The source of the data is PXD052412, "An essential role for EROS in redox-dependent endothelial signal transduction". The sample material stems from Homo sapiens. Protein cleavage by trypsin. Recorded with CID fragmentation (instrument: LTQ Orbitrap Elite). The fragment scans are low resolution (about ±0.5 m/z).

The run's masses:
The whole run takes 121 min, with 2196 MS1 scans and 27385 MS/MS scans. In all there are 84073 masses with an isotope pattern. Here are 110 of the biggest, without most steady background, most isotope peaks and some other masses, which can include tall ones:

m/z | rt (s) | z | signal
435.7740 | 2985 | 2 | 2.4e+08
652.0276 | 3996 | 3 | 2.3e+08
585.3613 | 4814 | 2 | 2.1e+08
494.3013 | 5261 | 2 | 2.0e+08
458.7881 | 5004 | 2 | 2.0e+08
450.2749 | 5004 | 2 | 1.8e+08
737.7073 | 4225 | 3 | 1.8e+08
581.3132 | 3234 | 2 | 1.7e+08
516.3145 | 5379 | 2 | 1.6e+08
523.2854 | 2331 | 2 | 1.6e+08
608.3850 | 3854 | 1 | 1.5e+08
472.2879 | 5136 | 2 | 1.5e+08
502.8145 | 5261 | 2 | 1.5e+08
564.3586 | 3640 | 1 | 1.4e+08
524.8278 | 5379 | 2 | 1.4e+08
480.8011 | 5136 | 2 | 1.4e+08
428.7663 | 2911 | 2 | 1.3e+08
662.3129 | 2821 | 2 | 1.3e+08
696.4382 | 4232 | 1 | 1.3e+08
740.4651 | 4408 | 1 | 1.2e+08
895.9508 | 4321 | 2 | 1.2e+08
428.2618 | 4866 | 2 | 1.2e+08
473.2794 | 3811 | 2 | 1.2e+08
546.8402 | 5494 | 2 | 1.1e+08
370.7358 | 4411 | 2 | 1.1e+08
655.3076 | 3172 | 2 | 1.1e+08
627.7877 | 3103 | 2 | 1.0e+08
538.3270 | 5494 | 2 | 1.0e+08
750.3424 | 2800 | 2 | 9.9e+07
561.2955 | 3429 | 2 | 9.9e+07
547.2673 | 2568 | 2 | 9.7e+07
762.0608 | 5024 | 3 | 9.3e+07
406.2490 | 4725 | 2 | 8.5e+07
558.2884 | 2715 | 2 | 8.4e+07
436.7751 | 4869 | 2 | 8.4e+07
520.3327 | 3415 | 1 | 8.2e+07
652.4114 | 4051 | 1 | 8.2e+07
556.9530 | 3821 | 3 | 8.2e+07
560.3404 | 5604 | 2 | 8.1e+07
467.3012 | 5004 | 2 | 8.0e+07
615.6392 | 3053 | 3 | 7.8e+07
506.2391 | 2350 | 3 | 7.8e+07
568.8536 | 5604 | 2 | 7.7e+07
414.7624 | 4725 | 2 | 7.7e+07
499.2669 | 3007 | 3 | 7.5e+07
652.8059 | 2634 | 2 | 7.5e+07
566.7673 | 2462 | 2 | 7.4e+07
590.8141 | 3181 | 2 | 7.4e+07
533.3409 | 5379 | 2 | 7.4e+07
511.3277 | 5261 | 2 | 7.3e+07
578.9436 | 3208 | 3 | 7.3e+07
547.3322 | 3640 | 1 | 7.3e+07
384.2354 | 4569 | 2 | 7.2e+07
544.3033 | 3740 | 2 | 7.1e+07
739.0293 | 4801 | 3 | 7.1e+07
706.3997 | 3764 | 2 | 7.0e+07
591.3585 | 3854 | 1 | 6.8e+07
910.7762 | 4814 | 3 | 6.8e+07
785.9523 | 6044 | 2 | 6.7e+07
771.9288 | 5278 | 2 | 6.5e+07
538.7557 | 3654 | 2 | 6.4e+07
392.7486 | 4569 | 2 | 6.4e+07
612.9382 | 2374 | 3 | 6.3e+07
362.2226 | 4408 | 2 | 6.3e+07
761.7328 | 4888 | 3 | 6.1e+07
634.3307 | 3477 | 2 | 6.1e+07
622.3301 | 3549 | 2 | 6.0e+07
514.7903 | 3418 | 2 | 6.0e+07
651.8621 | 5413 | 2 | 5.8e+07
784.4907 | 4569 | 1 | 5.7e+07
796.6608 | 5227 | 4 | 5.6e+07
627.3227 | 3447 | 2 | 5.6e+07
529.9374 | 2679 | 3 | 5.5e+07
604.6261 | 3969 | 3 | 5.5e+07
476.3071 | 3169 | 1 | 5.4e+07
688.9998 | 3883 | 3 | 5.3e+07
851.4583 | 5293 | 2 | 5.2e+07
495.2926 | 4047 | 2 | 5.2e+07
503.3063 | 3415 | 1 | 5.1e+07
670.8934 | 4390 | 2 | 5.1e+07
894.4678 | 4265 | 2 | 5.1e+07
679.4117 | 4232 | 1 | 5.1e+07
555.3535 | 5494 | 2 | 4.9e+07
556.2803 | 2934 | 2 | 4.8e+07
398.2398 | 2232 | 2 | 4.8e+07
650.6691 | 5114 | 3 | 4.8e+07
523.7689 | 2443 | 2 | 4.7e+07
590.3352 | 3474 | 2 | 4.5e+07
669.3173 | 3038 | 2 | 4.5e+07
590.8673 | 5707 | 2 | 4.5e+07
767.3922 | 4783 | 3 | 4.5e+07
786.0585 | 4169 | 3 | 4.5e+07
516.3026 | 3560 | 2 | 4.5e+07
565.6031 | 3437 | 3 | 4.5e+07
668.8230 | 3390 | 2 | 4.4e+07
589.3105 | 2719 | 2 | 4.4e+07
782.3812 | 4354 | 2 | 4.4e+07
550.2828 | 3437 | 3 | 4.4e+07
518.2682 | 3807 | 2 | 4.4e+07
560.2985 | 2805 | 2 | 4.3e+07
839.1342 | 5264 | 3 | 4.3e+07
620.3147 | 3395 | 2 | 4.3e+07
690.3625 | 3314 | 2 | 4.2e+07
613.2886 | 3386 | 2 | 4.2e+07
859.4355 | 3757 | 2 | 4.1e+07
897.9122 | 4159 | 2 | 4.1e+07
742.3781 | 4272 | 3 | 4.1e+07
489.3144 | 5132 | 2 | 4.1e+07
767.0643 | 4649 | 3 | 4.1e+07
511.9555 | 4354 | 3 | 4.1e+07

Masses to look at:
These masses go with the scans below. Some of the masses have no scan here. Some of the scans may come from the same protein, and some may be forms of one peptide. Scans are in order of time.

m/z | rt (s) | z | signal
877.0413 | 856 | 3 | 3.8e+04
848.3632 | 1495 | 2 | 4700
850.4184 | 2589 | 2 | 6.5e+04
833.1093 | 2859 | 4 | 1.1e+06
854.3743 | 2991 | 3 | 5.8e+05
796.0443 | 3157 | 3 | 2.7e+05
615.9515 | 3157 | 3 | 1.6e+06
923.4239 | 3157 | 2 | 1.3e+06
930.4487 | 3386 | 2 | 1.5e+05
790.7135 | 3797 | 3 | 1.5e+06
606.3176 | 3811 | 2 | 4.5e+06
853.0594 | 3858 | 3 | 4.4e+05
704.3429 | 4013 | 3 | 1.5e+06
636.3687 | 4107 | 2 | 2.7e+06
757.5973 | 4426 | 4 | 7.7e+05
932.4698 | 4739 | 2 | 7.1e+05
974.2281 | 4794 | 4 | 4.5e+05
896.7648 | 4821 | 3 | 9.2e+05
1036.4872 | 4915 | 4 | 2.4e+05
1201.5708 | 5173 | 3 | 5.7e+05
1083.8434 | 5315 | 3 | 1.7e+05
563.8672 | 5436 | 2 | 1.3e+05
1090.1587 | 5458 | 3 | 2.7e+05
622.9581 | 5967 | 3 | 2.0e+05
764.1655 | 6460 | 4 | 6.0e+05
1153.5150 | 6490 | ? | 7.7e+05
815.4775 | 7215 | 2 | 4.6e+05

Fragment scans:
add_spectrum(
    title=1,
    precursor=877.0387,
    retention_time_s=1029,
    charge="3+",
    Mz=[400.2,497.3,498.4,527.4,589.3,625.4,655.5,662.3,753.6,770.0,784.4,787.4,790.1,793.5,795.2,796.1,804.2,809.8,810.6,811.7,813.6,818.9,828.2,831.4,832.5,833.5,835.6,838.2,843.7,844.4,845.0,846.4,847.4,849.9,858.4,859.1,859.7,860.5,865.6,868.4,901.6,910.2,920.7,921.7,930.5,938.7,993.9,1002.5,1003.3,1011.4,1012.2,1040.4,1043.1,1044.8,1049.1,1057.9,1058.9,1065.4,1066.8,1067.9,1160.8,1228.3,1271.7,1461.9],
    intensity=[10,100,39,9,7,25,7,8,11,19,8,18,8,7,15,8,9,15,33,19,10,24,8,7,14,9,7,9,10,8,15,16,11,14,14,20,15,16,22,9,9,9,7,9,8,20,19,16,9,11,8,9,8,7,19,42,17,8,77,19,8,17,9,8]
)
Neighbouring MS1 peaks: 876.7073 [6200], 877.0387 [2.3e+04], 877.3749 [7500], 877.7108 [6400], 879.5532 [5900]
Fragment ions: y3 +PQR 400.2 | y4 +P 497.3 | y5 +Q 625.4 | y6 +Q 753.6 | y7 +G 810.6 | y18 2+ 1043.1 | b15 2+ 846.4 | b19 2+ 1066.8 | b22 2+ +PPQ 1228.3 | y7-NH3 793.5 | y8-H2O 920.7 | b16-H2O 2+ 901.6 | b19-H2O 2+ 1057.9 | y8 or b17 2+ 938.7 | y4 iso1 498.4 | y7 iso1 811.7
Candidate: EDGNEEDKEN[Deamidated]QGDETQGQQPPQR
Estimated confidence: 0.35
Also possible: EDGNEEDKENQ[Deamidated]GDETQGQQPPQR (0.30); EDGNEEDKENQGDETQ[Deamidated]GQQPPQR (0.10); EDGN[Deamidated]EEDKENQGDETQGQQPPQR (0.05)
From: Y-box-binding protein 1 (YBX1, P67809)

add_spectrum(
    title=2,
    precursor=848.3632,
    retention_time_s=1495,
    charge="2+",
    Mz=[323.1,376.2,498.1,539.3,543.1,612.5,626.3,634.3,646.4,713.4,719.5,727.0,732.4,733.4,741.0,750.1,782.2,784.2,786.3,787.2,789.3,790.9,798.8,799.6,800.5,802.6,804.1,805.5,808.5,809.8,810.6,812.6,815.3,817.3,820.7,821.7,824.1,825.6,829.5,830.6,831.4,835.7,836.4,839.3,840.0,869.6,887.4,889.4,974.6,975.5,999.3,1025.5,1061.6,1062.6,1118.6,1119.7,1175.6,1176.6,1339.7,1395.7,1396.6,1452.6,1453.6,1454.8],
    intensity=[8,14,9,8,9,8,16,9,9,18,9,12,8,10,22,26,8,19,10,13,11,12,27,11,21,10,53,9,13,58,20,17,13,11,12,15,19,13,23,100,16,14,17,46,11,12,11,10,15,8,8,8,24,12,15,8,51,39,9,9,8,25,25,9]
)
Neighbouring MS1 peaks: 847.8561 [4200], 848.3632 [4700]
Fragment ions: no assignments
Candidate: no confident match

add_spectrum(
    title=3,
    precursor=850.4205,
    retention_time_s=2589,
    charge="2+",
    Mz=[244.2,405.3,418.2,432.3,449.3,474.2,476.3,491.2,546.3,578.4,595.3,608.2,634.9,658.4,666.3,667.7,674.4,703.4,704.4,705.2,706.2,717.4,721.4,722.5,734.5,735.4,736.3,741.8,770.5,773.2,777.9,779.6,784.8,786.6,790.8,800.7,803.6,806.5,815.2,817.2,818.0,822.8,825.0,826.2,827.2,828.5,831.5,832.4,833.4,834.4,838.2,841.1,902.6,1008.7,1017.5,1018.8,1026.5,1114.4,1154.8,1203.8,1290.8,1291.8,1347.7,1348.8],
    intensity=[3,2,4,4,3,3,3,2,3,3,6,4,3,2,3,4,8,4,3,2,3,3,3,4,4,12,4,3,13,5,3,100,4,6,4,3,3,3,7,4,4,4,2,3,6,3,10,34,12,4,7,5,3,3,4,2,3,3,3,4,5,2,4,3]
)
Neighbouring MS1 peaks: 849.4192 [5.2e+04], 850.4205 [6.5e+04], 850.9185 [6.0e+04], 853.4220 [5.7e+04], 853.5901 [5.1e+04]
Fragment ions: y4 418.2 | y5 +Q 546.3 | y6 +Q 674.4 | y8 +EV 902.6 | y9 +D 1017.5 | y13 1347.7 | y15 2+ +PI 779.6 | b11 1026.5 | y15-H2O 2+ or a9 770.5 | y13 iso1 1348.8
Candidate: AAPIGSGEDEVQQTAAR
Estimated confidence: 0.99
Also possible: none
From: Transmembrane protein 161A (TMEM161A, Q9NX61)

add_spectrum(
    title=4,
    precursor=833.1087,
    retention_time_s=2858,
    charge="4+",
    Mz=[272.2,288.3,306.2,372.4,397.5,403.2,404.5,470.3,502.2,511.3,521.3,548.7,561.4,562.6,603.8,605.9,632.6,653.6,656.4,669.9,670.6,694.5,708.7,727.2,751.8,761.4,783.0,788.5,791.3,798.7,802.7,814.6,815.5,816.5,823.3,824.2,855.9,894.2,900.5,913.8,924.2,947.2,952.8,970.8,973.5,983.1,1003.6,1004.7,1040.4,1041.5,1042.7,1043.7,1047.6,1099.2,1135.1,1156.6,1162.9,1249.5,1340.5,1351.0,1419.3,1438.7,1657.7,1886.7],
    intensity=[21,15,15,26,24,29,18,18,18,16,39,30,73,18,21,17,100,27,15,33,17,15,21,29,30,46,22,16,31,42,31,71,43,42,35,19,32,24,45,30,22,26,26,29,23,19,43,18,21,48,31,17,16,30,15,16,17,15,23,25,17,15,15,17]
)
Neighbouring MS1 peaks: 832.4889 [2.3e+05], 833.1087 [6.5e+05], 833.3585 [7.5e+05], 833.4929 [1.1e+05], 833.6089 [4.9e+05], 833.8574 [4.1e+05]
Fragment ions: y2 +LR 288.3 | y3 +D 403.2 | y5 +SA 561.4 | y6 +A 632.6 | y7 +E 761.4 | y10 +NGA 1003.6 | y10 2+ 502.2 | b10 1041.5 | b10 2+ 521.3 | b13 2+ +PAE 669.9 | b16 2+ +N[Deamidated]EQ 855.9 | b17 2+ +D 913.8 | b20 2+ +EQD 1099.2 | b23 2+ +ENG 1249.5 | b8-H2O 823.3 | b15-H2O 2+ 783.0 | y5 iso1 562.6 | b8-H2O iso1 824.2 | y10 iso1 1004.7
Candidate: TAM[Oxidation]STPHVAEPAEN[Deamidated]EQDEQDENGAEASADLR
Estimated confidence: 0.30
Also possible: TAM[Oxidation]STPHVAEPAENEQ[Deamidated]DEQDENGAEASADLR (0.20); TAM[Oxidation]STPHVAEPAENEQDEQDENGAEASADLR as its M+1 isotope (0.20); TAM[Oxidation]STPHVAEPAENEQDEQDEN[Deamidated]GAEASADLR (0.10)
From: Moesin (MSN, P26038), if the peptide is right

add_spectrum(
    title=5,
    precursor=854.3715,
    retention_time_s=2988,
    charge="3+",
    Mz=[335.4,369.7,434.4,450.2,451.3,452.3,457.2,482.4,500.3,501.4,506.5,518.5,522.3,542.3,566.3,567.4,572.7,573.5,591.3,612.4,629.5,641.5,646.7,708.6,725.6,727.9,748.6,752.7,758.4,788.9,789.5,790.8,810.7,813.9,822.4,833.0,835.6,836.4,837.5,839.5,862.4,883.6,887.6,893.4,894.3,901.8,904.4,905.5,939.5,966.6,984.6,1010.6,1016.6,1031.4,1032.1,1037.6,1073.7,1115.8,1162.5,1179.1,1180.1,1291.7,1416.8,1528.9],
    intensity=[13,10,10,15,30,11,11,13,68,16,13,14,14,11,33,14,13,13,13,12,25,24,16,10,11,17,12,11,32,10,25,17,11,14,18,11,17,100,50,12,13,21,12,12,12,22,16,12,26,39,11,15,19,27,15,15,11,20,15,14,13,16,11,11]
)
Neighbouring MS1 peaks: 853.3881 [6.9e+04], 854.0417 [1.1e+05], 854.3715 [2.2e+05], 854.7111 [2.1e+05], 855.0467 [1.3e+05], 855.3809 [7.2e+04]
Fragment ions: y5 500.3 | y6 +E 629.5 | y7 +E 758.4 | y8 +E 887.6 | y9 +E 1016.6 | y10 2+ +E 573.5 | b6 542.3 | b7 +V 641.5 | b13 2+ 708.6 | b17 2+ 966.6 | b18 2+ +E 1031.4 | b21 2+ +PAQ 1179.1 | y5-H2O 482.4 | y6-NH3 612.4 | y5 iso1 501.4
Candidate: ALSQAAVEEEEEEEEEEEPAQGK as its M+1 isotope
Estimated confidence: 0.80
Also possible: none
From: RRP12-like protein (RRP12, Q5JTH9), if the peptide is right

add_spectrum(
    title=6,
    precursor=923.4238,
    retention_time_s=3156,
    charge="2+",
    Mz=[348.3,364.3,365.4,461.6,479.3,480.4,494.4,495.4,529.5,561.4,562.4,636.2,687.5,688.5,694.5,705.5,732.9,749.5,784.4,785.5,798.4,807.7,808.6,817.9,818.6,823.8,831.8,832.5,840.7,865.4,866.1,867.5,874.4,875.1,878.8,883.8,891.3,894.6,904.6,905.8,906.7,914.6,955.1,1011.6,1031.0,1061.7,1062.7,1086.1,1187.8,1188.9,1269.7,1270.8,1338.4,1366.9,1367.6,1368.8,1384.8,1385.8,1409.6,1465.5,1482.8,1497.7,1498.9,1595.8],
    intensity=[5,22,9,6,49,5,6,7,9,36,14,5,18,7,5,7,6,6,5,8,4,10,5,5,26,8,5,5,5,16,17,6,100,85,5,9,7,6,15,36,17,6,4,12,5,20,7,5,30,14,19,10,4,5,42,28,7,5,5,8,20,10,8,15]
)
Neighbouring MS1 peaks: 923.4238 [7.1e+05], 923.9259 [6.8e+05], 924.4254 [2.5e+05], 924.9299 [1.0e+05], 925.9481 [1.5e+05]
Fragment ions: y5 561.4 | y7 +GS[Phospho] 785.5 | y12 1367.6 | y13 +D 1482.8 | y14 +I 1595.8 | y14 2+ 798.4 | b3 +IHI 364.3 | b4 +D 479.3 | b6 +PE 705.5 | b7 +I 818.6 | b9 +QD 1061.7 | y9-NH3 1011.6 | y12-H3PO4 1269.7 | y13-H3PO4 1384.8 | y13-H2O 2+ 732.9 | y14-H3PO4 1497.7 | y14-H3PO4 2+ 749.5 | b11-H3PO4 1187.8 | b13-H3PO4 1385.8 | y7-H3PO4 or b6-H2O 687.5 | p-H3PO4 2+ 874.4 | p-H2O 2+ 914.6 | b4 iso1 480.4 | y5 iso1 562.4 | b9 iso1 1062.7 | b11-H3PO4 iso1 1188.9 | y14-H3PO4 iso1 1498.9
Candidate: IHIDPEIQDGS[Phospho]PTTSR
Estimated confidence: 0.95
Also possible: none
From: PDZ and LIM domain protein 4 (PDLIM4, P50479)

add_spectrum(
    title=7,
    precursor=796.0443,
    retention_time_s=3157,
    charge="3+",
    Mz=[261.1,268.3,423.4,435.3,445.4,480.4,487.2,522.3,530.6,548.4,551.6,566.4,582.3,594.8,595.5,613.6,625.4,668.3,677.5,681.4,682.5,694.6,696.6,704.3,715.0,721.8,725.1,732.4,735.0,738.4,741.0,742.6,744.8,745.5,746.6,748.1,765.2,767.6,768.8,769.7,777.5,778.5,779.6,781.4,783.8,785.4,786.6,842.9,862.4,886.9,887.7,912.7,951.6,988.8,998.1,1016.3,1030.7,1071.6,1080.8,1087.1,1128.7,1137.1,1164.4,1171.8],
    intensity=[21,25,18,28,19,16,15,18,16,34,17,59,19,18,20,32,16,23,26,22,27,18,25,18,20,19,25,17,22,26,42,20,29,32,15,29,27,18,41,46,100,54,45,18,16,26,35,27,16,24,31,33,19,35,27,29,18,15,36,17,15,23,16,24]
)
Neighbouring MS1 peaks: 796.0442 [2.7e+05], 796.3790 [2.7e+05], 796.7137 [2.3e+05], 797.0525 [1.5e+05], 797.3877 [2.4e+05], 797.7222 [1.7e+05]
Fragment ions: y5 595.5 | y9 1164.4 | y11 2+ +VQ 696.6 | y12 2+ +P 744.8 | y14 2+ +QR 886.9 | y15 2+ +E 951.6 | y18 2+ +NQE 1137.1 | b11 2+ 677.5 | y16 2+ or y8-NH3 1016.3
Candidate: INQEEQRPVQMM[Oxidation]YQEATFK
Estimated confidence: 0.75
Also possible: INQEEQRPVQM[Oxidation]MYQEATFK (0.20)
From: Serpin B9 (SERPINB9, P50453)

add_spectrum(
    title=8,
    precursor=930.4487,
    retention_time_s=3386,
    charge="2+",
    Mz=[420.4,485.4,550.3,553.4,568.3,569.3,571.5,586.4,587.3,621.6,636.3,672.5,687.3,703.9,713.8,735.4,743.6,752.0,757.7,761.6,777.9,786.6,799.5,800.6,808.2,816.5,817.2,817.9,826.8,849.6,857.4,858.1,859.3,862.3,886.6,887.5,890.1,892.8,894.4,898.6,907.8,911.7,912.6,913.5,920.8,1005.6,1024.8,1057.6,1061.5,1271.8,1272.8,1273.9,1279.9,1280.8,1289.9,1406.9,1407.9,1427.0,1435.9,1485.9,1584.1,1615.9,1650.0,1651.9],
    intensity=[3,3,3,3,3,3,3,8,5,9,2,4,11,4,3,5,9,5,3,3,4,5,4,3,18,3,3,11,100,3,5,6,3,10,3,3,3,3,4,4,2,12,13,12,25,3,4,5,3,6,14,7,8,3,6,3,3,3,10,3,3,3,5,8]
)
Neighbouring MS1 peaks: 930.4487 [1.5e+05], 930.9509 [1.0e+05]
Fragment ions: y7 761.6 | y16 2+ 777.9 | y17 +P 1651.9 | y17 2+ 826.8 | y18 2+ +A 862.3 | b14 2+ 621.6 | b17 2+ +MIE 808.2 | y10-NH3 1061.5 | y13-H2O 1271.8 | b6-H2O 553.4 | b16 2+ or y7-H2O 743.6 | y17-H2O 2+ or y17-NH3 2+ 817.9
Candidate: HAPGAHGGPGEMAAMIEVK
Estimated confidence: 0.99
Also possible: none
From: Cadherin-5 (CDH5, P33151)

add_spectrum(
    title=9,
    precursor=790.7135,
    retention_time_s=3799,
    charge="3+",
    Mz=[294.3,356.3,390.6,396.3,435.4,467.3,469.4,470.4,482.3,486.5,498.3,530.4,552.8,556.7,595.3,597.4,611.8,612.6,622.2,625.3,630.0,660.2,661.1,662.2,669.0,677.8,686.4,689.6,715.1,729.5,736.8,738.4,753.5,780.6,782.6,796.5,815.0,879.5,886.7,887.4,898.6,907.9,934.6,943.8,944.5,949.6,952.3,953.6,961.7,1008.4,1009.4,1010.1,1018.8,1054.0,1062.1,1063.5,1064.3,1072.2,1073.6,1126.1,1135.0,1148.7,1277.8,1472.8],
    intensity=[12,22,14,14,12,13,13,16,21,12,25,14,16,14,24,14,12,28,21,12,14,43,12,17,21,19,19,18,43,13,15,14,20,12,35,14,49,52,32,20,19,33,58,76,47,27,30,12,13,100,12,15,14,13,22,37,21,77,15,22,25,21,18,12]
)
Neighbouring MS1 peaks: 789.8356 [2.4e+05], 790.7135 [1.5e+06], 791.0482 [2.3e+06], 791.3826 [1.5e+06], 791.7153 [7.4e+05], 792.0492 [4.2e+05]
Fragment ions: y2 +FK 294.3 | y5 +EAT 595.3 | y7 +YQ 886.7 | y9 +MM 1148.7 | y12 +PVQ 1472.8 | y13 2+ +R 815.0 | y15 2+ +EQ 943.8 | y16 2+ +E 1008.4 | y17 2+ +Q 1072.2 | y17 3+ 715.1 | y18 3+ +N 753.5 | b3 +INQ 356.3 | b7 898.6 | b10 2+ +PVQ 611.8 | b11 2+ +M 677.8 | y15-H2O 2+ 934.6 | b4-H2O 467.3 | b5-NH3 597.4
Candidate: INQEEQRPVQMMYQEATFK
Estimated confidence: 0.99
Also possible: none
From: Serpin B9 (SERPINB9, P50453)

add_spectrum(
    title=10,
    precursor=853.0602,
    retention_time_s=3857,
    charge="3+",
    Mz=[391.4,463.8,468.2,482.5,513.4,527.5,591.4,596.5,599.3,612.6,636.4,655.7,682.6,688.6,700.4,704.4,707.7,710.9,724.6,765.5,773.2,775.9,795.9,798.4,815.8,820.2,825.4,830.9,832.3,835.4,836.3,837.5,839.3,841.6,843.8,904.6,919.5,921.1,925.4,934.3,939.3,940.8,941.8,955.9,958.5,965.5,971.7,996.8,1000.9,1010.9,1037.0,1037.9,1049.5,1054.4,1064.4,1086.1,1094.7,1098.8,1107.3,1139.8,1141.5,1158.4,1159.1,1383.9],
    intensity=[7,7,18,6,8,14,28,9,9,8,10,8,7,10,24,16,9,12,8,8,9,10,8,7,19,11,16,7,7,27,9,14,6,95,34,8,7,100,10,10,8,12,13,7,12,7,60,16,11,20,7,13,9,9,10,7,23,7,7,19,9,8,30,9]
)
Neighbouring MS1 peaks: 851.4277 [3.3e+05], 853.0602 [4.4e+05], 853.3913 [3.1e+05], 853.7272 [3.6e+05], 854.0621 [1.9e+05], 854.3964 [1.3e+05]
Fragment ions: y3 +ESR 391.4 | y5 +AE 591.4 | y6 +L 704.4 | y7 +H 841.6 | y14 2+ 815.8 | y16 2+ +PL 921.1 | y17 2+ +T 971.7 | y18 2+ +M 1037.0 | y19 2+ +D 1094.7 | b11 2+ 636.4 | b5-NH3 599.3 | b6-NH3 700.4
Candidate: QIQDMTPLSEQEMNAHLAEESR
Estimated confidence: 0.99
Also possible: none
From: Plexin-D1 (PLXND1, Q9Y4D7)

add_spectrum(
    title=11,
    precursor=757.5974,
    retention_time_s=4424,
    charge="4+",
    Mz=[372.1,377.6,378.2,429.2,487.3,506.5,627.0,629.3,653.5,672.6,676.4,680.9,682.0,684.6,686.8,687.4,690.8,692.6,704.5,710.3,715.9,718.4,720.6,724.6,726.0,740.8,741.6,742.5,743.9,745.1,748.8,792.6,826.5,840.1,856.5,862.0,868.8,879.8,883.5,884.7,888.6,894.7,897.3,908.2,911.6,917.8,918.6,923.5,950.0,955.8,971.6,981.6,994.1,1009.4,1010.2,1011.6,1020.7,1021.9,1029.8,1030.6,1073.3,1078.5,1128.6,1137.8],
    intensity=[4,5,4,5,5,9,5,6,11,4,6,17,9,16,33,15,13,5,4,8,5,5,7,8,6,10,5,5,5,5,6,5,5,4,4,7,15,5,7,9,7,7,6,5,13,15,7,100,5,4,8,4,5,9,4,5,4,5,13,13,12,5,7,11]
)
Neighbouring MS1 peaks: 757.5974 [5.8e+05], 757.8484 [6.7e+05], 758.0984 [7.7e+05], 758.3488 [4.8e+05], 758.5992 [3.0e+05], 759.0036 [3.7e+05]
Fragment ions: y5 653.5 | y8 +QET 1011.6 | y16 2+ 981.6 | y17 2+ +P 1029.8 | y17 3+ 686.8 | y24 3+ 923.5 | b8 856.5 | b13 2+ 690.8 | b18 2+ 1009.4 | b19 2+ +Q 1073.3 | b20 2+ +E 1137.8 | b23 3+ +TM[Oxidation]E 884.7 | y8 2+ or y4 506.5
Candidate: FLSNGHVTIPGQ[Deamidated]QDKDMFQETM[Oxidation]EAMR
Estimated confidence: 0.45
Also possible: FLSN[Deamidated]GHVTIPGQQDKDMFQETM[Oxidation]EAMR (0.20); FLSNGHVTIPGQ[Deamidated]QDKDMFQETMEAM[Oxidation]R (0.15); FLSNGHVTIPGQQ[Deamidated]DKDMFQETM[Oxidation]EAMR (0.15)
From: Myosin-9 (MYH9, P35579)

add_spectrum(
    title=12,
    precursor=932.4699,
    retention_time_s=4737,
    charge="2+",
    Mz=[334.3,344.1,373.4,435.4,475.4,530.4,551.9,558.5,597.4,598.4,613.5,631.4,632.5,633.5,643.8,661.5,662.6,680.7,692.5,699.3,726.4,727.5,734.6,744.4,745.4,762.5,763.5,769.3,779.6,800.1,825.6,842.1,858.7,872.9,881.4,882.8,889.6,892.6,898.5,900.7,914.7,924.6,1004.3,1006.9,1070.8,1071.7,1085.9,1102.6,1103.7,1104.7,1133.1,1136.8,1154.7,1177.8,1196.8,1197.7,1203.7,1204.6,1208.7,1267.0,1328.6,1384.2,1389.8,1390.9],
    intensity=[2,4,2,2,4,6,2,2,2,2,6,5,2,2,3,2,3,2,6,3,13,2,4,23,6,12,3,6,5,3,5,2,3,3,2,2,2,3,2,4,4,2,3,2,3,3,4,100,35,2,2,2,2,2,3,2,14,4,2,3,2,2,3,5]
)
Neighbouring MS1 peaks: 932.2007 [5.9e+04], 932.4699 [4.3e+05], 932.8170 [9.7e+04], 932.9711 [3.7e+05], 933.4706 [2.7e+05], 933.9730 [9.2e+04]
Fragment ions: y6 661.5 | y7 +T 762.5 | b9 1102.6 | b10 +T 1203.7 | y7-H2O 744.4 | y8-H2O 858.7 | b7-NH3 914.7 | y7 iso1 763.5 | b9 iso1 1103.7 | b10 iso1 1204.6
Candidate: KPQYDIWGNTVNVSSR
Estimated confidence: 0.65
Also possible: none
From: Adenylate cyclase type 6 (ADCY6, O43306), if the peptide is right

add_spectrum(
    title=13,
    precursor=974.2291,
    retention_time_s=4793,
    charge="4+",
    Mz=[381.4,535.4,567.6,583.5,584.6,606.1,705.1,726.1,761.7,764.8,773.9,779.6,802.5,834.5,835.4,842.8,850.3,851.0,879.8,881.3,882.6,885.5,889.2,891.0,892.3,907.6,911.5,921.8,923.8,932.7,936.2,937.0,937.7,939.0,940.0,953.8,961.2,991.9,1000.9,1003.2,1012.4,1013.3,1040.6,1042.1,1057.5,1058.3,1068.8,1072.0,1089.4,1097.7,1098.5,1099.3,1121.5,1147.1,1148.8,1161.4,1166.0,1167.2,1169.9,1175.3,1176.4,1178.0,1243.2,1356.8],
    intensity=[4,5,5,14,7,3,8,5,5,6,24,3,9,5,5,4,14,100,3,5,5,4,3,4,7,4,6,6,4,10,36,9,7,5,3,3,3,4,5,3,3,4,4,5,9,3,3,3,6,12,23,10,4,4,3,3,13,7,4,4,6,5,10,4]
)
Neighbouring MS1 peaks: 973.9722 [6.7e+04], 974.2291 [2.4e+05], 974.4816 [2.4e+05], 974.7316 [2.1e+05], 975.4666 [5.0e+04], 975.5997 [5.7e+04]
Fragment ions: y15 2+ 773.9 | y16 2+ +G 802.5 | y17 2+ +P 851.0 | y19 2+ +GN 936.2 | y20 2+ +E 1000.9 | y21 2+ +L 1057.5 | b20 2+ 1040.6 | b21 2+ +N 1097.7 | b23-H2O 2+ or b23-NH3 2+ 1166.0
Candidate: SEGTFGIHVAENPSIQLLEGNPGPPADPDGGPRPQ[Deamidated]ADR
Estimated confidence: 0.60
Also possible: SEGTFGIHVAENPSIQLLEGNPGPPADPDGGPRPQADR as its M+1 isotope (0.10)
From: Mitochondrial antiviral-signaling protein (MAVS, Q7Z434), if the peptide is right

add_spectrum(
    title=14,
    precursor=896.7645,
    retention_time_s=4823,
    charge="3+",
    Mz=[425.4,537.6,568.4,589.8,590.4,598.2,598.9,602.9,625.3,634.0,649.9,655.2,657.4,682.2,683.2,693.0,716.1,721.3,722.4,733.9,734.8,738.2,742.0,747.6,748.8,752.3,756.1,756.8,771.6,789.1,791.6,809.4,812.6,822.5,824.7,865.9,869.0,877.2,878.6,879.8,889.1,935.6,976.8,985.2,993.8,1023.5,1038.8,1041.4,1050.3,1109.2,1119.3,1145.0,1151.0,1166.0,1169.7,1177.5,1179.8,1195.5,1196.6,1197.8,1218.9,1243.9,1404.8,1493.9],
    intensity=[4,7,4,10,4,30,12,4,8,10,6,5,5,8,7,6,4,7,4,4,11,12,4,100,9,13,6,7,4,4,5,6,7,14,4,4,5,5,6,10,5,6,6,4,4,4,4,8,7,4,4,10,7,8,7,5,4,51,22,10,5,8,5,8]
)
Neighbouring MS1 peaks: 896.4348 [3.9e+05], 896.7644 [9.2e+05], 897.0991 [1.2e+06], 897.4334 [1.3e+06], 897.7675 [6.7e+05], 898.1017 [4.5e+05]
Fragment ions: y8 935.6 | y10 +PY 1195.5 | y10 2+ 598.2 | y15 2+ 878.6 | y22 2+ 1243.9 | b11 1179.8 | b12 2+ +S 634.0 | b14 +NL 1493.9 | b14 2+ 747.6 | b12-H2O 2+ or b12-NH3 2+ 625.3 | y10 iso1 1196.6
Candidate: DSSKDSITVFVSNLPYSMQEPDTK
Estimated confidence: 0.90
Also possible: none
From: Spliceosome associated factor 3, U4/U6 recycling protein (SART3, Q15020)

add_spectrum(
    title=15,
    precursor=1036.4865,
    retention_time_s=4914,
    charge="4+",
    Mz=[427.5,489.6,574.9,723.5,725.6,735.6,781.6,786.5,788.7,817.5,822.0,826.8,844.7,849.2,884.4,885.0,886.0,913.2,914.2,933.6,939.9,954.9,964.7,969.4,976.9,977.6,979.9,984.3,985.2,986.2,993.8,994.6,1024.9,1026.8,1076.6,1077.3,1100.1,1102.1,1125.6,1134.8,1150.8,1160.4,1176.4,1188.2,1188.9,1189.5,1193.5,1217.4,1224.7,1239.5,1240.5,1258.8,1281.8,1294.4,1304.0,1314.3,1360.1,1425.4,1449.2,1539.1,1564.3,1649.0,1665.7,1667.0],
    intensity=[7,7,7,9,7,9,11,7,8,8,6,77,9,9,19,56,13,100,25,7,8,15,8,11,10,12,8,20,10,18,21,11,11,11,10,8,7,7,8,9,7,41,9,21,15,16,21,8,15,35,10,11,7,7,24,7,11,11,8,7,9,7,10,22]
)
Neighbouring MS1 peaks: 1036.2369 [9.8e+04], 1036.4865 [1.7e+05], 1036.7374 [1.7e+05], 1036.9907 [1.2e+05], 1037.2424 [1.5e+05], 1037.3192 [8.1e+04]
Fragment ions: y11 2+ 574.9 | y14 2+ +PAQ[Deamidated] 723.5 | y17 2+ +PPE 885.0 | y18 2+ +G 913.2 | y19 2+ +Q 977.6 | y21 2+ +AQ 1077.3 | y22 2+ +D 1134.8 | y24 2+ +PL 1239.5 | y24 3+ 826.8 | y25 2+ +Q 1304.0 | y28 3+ +SQE 984.3 | b10 1193.5 | b14 1665.7 | b21 2+ 1188.2 | y22-H2O 2+ 1125.6
Candidate: MLFSPEEMDLSQEQPLDAQQGPPEPAQ[Deamidated]ESLSGSESKPK
Estimated confidence: 0.55
Also possible: MLFSPEEMDLSQEQPLDAQQGPPEPAQESLSGSESKPK as its M+1 isotope (0.15)
From: Prolyl 3-hydroxylase 1 (P3H1, Q32P28), if the peptide is right

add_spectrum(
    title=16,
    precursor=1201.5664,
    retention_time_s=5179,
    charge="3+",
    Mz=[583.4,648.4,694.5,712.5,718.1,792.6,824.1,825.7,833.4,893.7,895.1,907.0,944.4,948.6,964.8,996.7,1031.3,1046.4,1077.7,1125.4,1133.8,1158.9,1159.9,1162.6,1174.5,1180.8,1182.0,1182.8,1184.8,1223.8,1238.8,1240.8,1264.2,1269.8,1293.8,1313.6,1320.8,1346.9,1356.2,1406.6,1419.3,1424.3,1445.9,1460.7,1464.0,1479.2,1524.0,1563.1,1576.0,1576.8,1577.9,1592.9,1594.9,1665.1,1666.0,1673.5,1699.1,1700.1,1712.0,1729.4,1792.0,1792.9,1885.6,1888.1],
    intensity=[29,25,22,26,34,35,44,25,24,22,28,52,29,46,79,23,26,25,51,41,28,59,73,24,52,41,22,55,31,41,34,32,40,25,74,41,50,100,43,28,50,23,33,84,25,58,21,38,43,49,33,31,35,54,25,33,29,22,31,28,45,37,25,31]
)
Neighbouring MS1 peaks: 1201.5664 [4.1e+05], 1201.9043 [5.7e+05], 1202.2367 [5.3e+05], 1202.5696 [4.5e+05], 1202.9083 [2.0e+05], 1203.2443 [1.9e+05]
Fragment ions: y8 792.6 | y9 +T 893.7 | y10 +A 964.8 | y11 +L 1077.7 | y12 +Y 1240.8 | y14 +GY 1460.7 | b6 648.4 | b12 1180.8 | b13 +I 1293.8 | b16 +TSI 1594.9 | b17 2+ +A 833.4 | b18 2+ +F 907.0 | b27 2+ 1406.6
Candidate: TN[Deamidated]VANFPGHSGPITSIAFSENGYYLATAADDSSVK
Estimated confidence: 0.40
Also possible: TNVAN[Deamidated]FPGHSGPITSIAFSENGYYLATAADDSSVK (0.40)
From: Pre-mRNA-processing factor 19 (PRPF19, Q9UMS4), if the peptide is right

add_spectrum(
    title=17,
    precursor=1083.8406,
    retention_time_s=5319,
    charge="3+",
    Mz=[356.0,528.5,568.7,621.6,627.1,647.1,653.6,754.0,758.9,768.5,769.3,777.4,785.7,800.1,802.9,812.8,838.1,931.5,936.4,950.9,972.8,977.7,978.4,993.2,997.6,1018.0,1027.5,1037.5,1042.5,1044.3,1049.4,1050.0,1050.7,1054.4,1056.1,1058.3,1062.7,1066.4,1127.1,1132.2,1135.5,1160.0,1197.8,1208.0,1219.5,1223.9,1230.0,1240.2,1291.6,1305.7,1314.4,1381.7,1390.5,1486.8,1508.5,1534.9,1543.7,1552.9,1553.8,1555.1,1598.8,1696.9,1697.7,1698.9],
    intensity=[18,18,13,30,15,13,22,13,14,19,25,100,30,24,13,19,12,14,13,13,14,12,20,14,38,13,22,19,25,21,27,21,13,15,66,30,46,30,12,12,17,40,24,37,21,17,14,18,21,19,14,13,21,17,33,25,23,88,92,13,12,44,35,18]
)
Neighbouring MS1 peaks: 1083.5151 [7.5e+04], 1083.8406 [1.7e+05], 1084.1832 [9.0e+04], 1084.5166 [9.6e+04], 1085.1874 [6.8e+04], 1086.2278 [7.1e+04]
Fragment ions: no assignments
Candidate: unassigned

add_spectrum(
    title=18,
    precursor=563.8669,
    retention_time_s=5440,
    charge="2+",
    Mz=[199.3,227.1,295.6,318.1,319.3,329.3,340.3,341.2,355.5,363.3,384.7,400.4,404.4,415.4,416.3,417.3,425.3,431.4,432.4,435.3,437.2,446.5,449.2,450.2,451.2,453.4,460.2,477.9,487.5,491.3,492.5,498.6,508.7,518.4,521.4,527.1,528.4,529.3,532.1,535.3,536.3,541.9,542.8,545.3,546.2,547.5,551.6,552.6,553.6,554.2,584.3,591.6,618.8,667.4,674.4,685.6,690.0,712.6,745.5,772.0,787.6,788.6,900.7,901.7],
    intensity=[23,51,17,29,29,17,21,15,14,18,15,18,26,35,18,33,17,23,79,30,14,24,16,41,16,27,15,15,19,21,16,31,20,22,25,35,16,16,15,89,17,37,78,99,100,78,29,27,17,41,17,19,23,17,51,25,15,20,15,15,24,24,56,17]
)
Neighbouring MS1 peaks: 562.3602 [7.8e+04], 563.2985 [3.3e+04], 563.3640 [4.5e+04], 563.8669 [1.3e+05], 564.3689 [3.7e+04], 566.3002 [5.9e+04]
Fragment ions: y3 +SVL 318.1 | y4 +P 415.4 | y6 +MK 674.4 | y7 +L 787.6 | y8 +L 900.7 | b2 +IL 227.1 | b3 +L 340.3 | b4 +L 453.4 | b5 +M 584.3 | b6 +K 712.6 | b4-H2O 435.3 | a2 199.3 | a4 425.3 | b9 2+ or y9-H2O 2+ 498.6 | y8 iso1 901.7
Candidate: ILLLMKPSVL
Estimated confidence: 0.99
Also possible: none
From: Golgi-specific brefeldin A-resistance guanine nucleotide exchange factor 1 (GBF1, Q92538)

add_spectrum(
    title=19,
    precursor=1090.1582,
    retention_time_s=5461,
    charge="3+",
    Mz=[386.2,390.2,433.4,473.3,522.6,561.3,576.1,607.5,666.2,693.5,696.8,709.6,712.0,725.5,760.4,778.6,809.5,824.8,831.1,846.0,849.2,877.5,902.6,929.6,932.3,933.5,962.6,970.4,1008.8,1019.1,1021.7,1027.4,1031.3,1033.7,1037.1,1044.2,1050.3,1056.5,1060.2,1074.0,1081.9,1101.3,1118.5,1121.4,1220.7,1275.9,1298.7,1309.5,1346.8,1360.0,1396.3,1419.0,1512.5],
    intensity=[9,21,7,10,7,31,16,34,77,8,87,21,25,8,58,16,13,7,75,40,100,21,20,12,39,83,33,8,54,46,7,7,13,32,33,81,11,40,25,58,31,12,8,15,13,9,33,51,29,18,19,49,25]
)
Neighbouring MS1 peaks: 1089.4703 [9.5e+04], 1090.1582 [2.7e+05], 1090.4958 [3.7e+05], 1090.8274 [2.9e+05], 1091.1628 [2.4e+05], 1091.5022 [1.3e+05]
Fragment ions: no assignments
Candidate: unknown

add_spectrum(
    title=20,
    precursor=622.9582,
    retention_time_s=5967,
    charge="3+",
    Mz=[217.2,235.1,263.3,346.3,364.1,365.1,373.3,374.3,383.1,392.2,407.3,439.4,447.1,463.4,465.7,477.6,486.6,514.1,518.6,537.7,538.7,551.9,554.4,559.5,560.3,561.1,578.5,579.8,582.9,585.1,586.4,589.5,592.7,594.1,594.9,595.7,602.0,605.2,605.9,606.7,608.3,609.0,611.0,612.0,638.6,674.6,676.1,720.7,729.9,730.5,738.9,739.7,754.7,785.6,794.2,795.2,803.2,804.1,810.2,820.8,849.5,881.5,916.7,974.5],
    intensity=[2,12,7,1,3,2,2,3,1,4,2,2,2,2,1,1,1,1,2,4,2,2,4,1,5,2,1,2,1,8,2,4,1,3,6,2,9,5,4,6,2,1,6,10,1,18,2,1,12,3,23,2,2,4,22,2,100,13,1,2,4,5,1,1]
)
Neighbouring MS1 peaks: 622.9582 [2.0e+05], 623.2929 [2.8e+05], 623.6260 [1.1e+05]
Fragment ions: y9 2+ 560.3 | y11 2+ +DI 674.6 | y12 2+ +Q 738.9 | y13 2+ +E 803.2 | b2 +DF 263.3 | b3 +E 392.2 | a2 235.1 | a3 364.1 | y13-H2O 2+ or y13-NH3 2+ 794.2
Candidate: DFEQDILEDMYHAIK
Estimated confidence: 0.99
Also possible: none
From: Golgi-specific brefeldin A-resistance guanine nucleotide exchange factor 1 (GBF1, Q92538)

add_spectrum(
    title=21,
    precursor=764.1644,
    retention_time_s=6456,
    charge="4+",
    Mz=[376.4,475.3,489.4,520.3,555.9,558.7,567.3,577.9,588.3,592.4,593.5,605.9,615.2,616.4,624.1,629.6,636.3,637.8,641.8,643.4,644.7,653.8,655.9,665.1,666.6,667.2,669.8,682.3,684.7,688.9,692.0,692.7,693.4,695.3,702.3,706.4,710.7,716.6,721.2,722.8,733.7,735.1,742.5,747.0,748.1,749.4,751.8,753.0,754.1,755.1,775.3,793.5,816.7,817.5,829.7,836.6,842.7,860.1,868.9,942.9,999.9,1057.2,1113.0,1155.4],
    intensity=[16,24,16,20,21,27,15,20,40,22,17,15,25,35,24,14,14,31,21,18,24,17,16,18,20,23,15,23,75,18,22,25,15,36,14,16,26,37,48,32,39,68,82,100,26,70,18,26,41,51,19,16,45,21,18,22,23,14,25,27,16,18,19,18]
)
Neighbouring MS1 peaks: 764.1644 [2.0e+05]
Fragment ions: y4 475.3 | y5 +L 588.3 | y10 1155.4 | b5 624.1 | b6 +P 721.2 | b20 2+ 1113.0
Candidate: FM[Oxidation]TLDPVSQDALPPKQNPQTLQLISKK
Estimated confidence: 0.65
Also possible: none
From: Mediator of RNA polymerase II transcription subunit 17 (MED17, Q9NVC6), if the peptide is right

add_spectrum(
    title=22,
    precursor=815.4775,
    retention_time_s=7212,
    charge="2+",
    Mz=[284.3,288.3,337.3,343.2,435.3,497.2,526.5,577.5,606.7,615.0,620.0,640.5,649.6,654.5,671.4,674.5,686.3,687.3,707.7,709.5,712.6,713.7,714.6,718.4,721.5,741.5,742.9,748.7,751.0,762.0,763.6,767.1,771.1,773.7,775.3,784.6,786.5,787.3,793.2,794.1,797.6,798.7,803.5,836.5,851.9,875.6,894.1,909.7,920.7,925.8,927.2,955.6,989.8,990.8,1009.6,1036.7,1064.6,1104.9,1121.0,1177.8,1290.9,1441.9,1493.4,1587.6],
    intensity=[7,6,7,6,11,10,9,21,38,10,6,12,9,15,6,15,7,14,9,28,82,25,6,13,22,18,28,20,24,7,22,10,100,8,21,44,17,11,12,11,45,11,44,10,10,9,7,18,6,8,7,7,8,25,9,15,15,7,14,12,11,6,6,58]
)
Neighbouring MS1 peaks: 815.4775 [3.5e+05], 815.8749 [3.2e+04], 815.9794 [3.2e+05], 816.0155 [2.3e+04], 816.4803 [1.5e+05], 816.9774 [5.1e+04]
Fragment ions: y9 990.8 | y12 +VSN 1290.9 | b5 526.5 | b6 +N 640.5 | b8 +PV 836.5 | b10 +DI 1064.6 | b11 +L 1177.8 | b13 +TY 1441.9 | y4-H2O 435.3 | y8-H2O 875.6
Candidate: LIIVSNPVDILTYVA
Estimated confidence: 0.40
Also possible: LLIVSNPVDILTYVA (0.40)
From: L-lactate dehydrogenase A chain (LDHA, P00338) (or a close relative)

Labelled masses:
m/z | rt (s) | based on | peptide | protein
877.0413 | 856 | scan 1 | EDGNEEDKEN[Deamidated]QGDETQGQQPPQR (site uncertain) | YBX1
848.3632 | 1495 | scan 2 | unlabelled | -
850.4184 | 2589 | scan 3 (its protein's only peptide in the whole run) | AAPIGSGEDEVQQTAAR | TMEM161A (rests on one peptide)
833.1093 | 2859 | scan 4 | TAM[Oxidation]STPHVAEPAEN[Deamidated]EQDEQDENGAEASADLR (only a guess) | MSN, if the peptide is right
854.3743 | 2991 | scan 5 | ALSQAAVEEEEEEEEEEEPAQGK as its M+1 isotope (uncertain) | RRP12, if the peptide is right
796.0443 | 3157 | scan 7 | INQEEQRPVQMM[Oxidation]YQEATFK (site uncertain) | SERPINB9
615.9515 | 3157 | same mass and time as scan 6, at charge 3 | IHIDPEIQDGS[Phospho]PTTSR | PDLIM4
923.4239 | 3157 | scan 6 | IHIDPEIQDGS[Phospho]PTTSR | PDLIM4
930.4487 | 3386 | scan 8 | HAPGAHGGPGEMAAMIEVK | CDH5
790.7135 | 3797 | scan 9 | INQEEQRPVQMMYQEATFK | SERPINB9
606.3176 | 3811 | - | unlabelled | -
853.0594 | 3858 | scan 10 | QIQDMTPLSEQEMNAHLAEESR | PLXND1
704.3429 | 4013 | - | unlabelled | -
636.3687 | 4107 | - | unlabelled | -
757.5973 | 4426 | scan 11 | FLSNGHVTIPGQ[Deamidated]QDKDMFQETM[Oxidation]EAMR (site uncertain) | MYH9
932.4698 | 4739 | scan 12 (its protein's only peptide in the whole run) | KPQYDIWGNTVNVSSR (uncertain) | ADCY6, if the peptide is right (rests on one peptide)
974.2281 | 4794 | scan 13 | SEGTFGIHVAENPSIQLLEGNPGPPADPDGGPRPQ[Deamidated]ADR (uncertain) | MAVS, if the peptide is right
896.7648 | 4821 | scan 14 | DSSKDSITVFVSNLPYSMQEPDTK | SART3
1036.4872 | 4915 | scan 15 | MLFSPEEMDLSQEQPLDAQQGPPEPAQ[Deamidated]ESLSGSESKPK (uncertain) | P3H1, if the peptide is right
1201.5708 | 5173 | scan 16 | TN[Deamidated]VANFPGHSGPITSIAFSENGYYLATAADDSSVK (only a guess) | PRPF19, if the peptide is right
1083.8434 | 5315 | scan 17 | unlabelled | -
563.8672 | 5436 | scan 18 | ILLLMKPSVL | GBF1
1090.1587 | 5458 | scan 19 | unlabelled | -
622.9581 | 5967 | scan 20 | DFEQDILEDMYHAIK | GBF1
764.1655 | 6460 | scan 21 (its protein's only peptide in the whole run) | FM[Oxidation]TLDPVSQDALPPKQNPQTLQLISKK (uncertain) | MED17, if the peptide is right (rests on one peptide)
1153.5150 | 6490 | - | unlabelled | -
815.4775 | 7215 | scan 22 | LIIVSNPVDILTYVA (I or L uncertain) | LDHA (or a close relative)

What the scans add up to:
- Scans 18 and 20: 2 peptides of Golgi-specific brefeldin A-resistance guanine nucleotide exchange factor 1 (GBF1, Q92538). These scans cover residues 867-881 and 1227-1236 of its 1860 residues.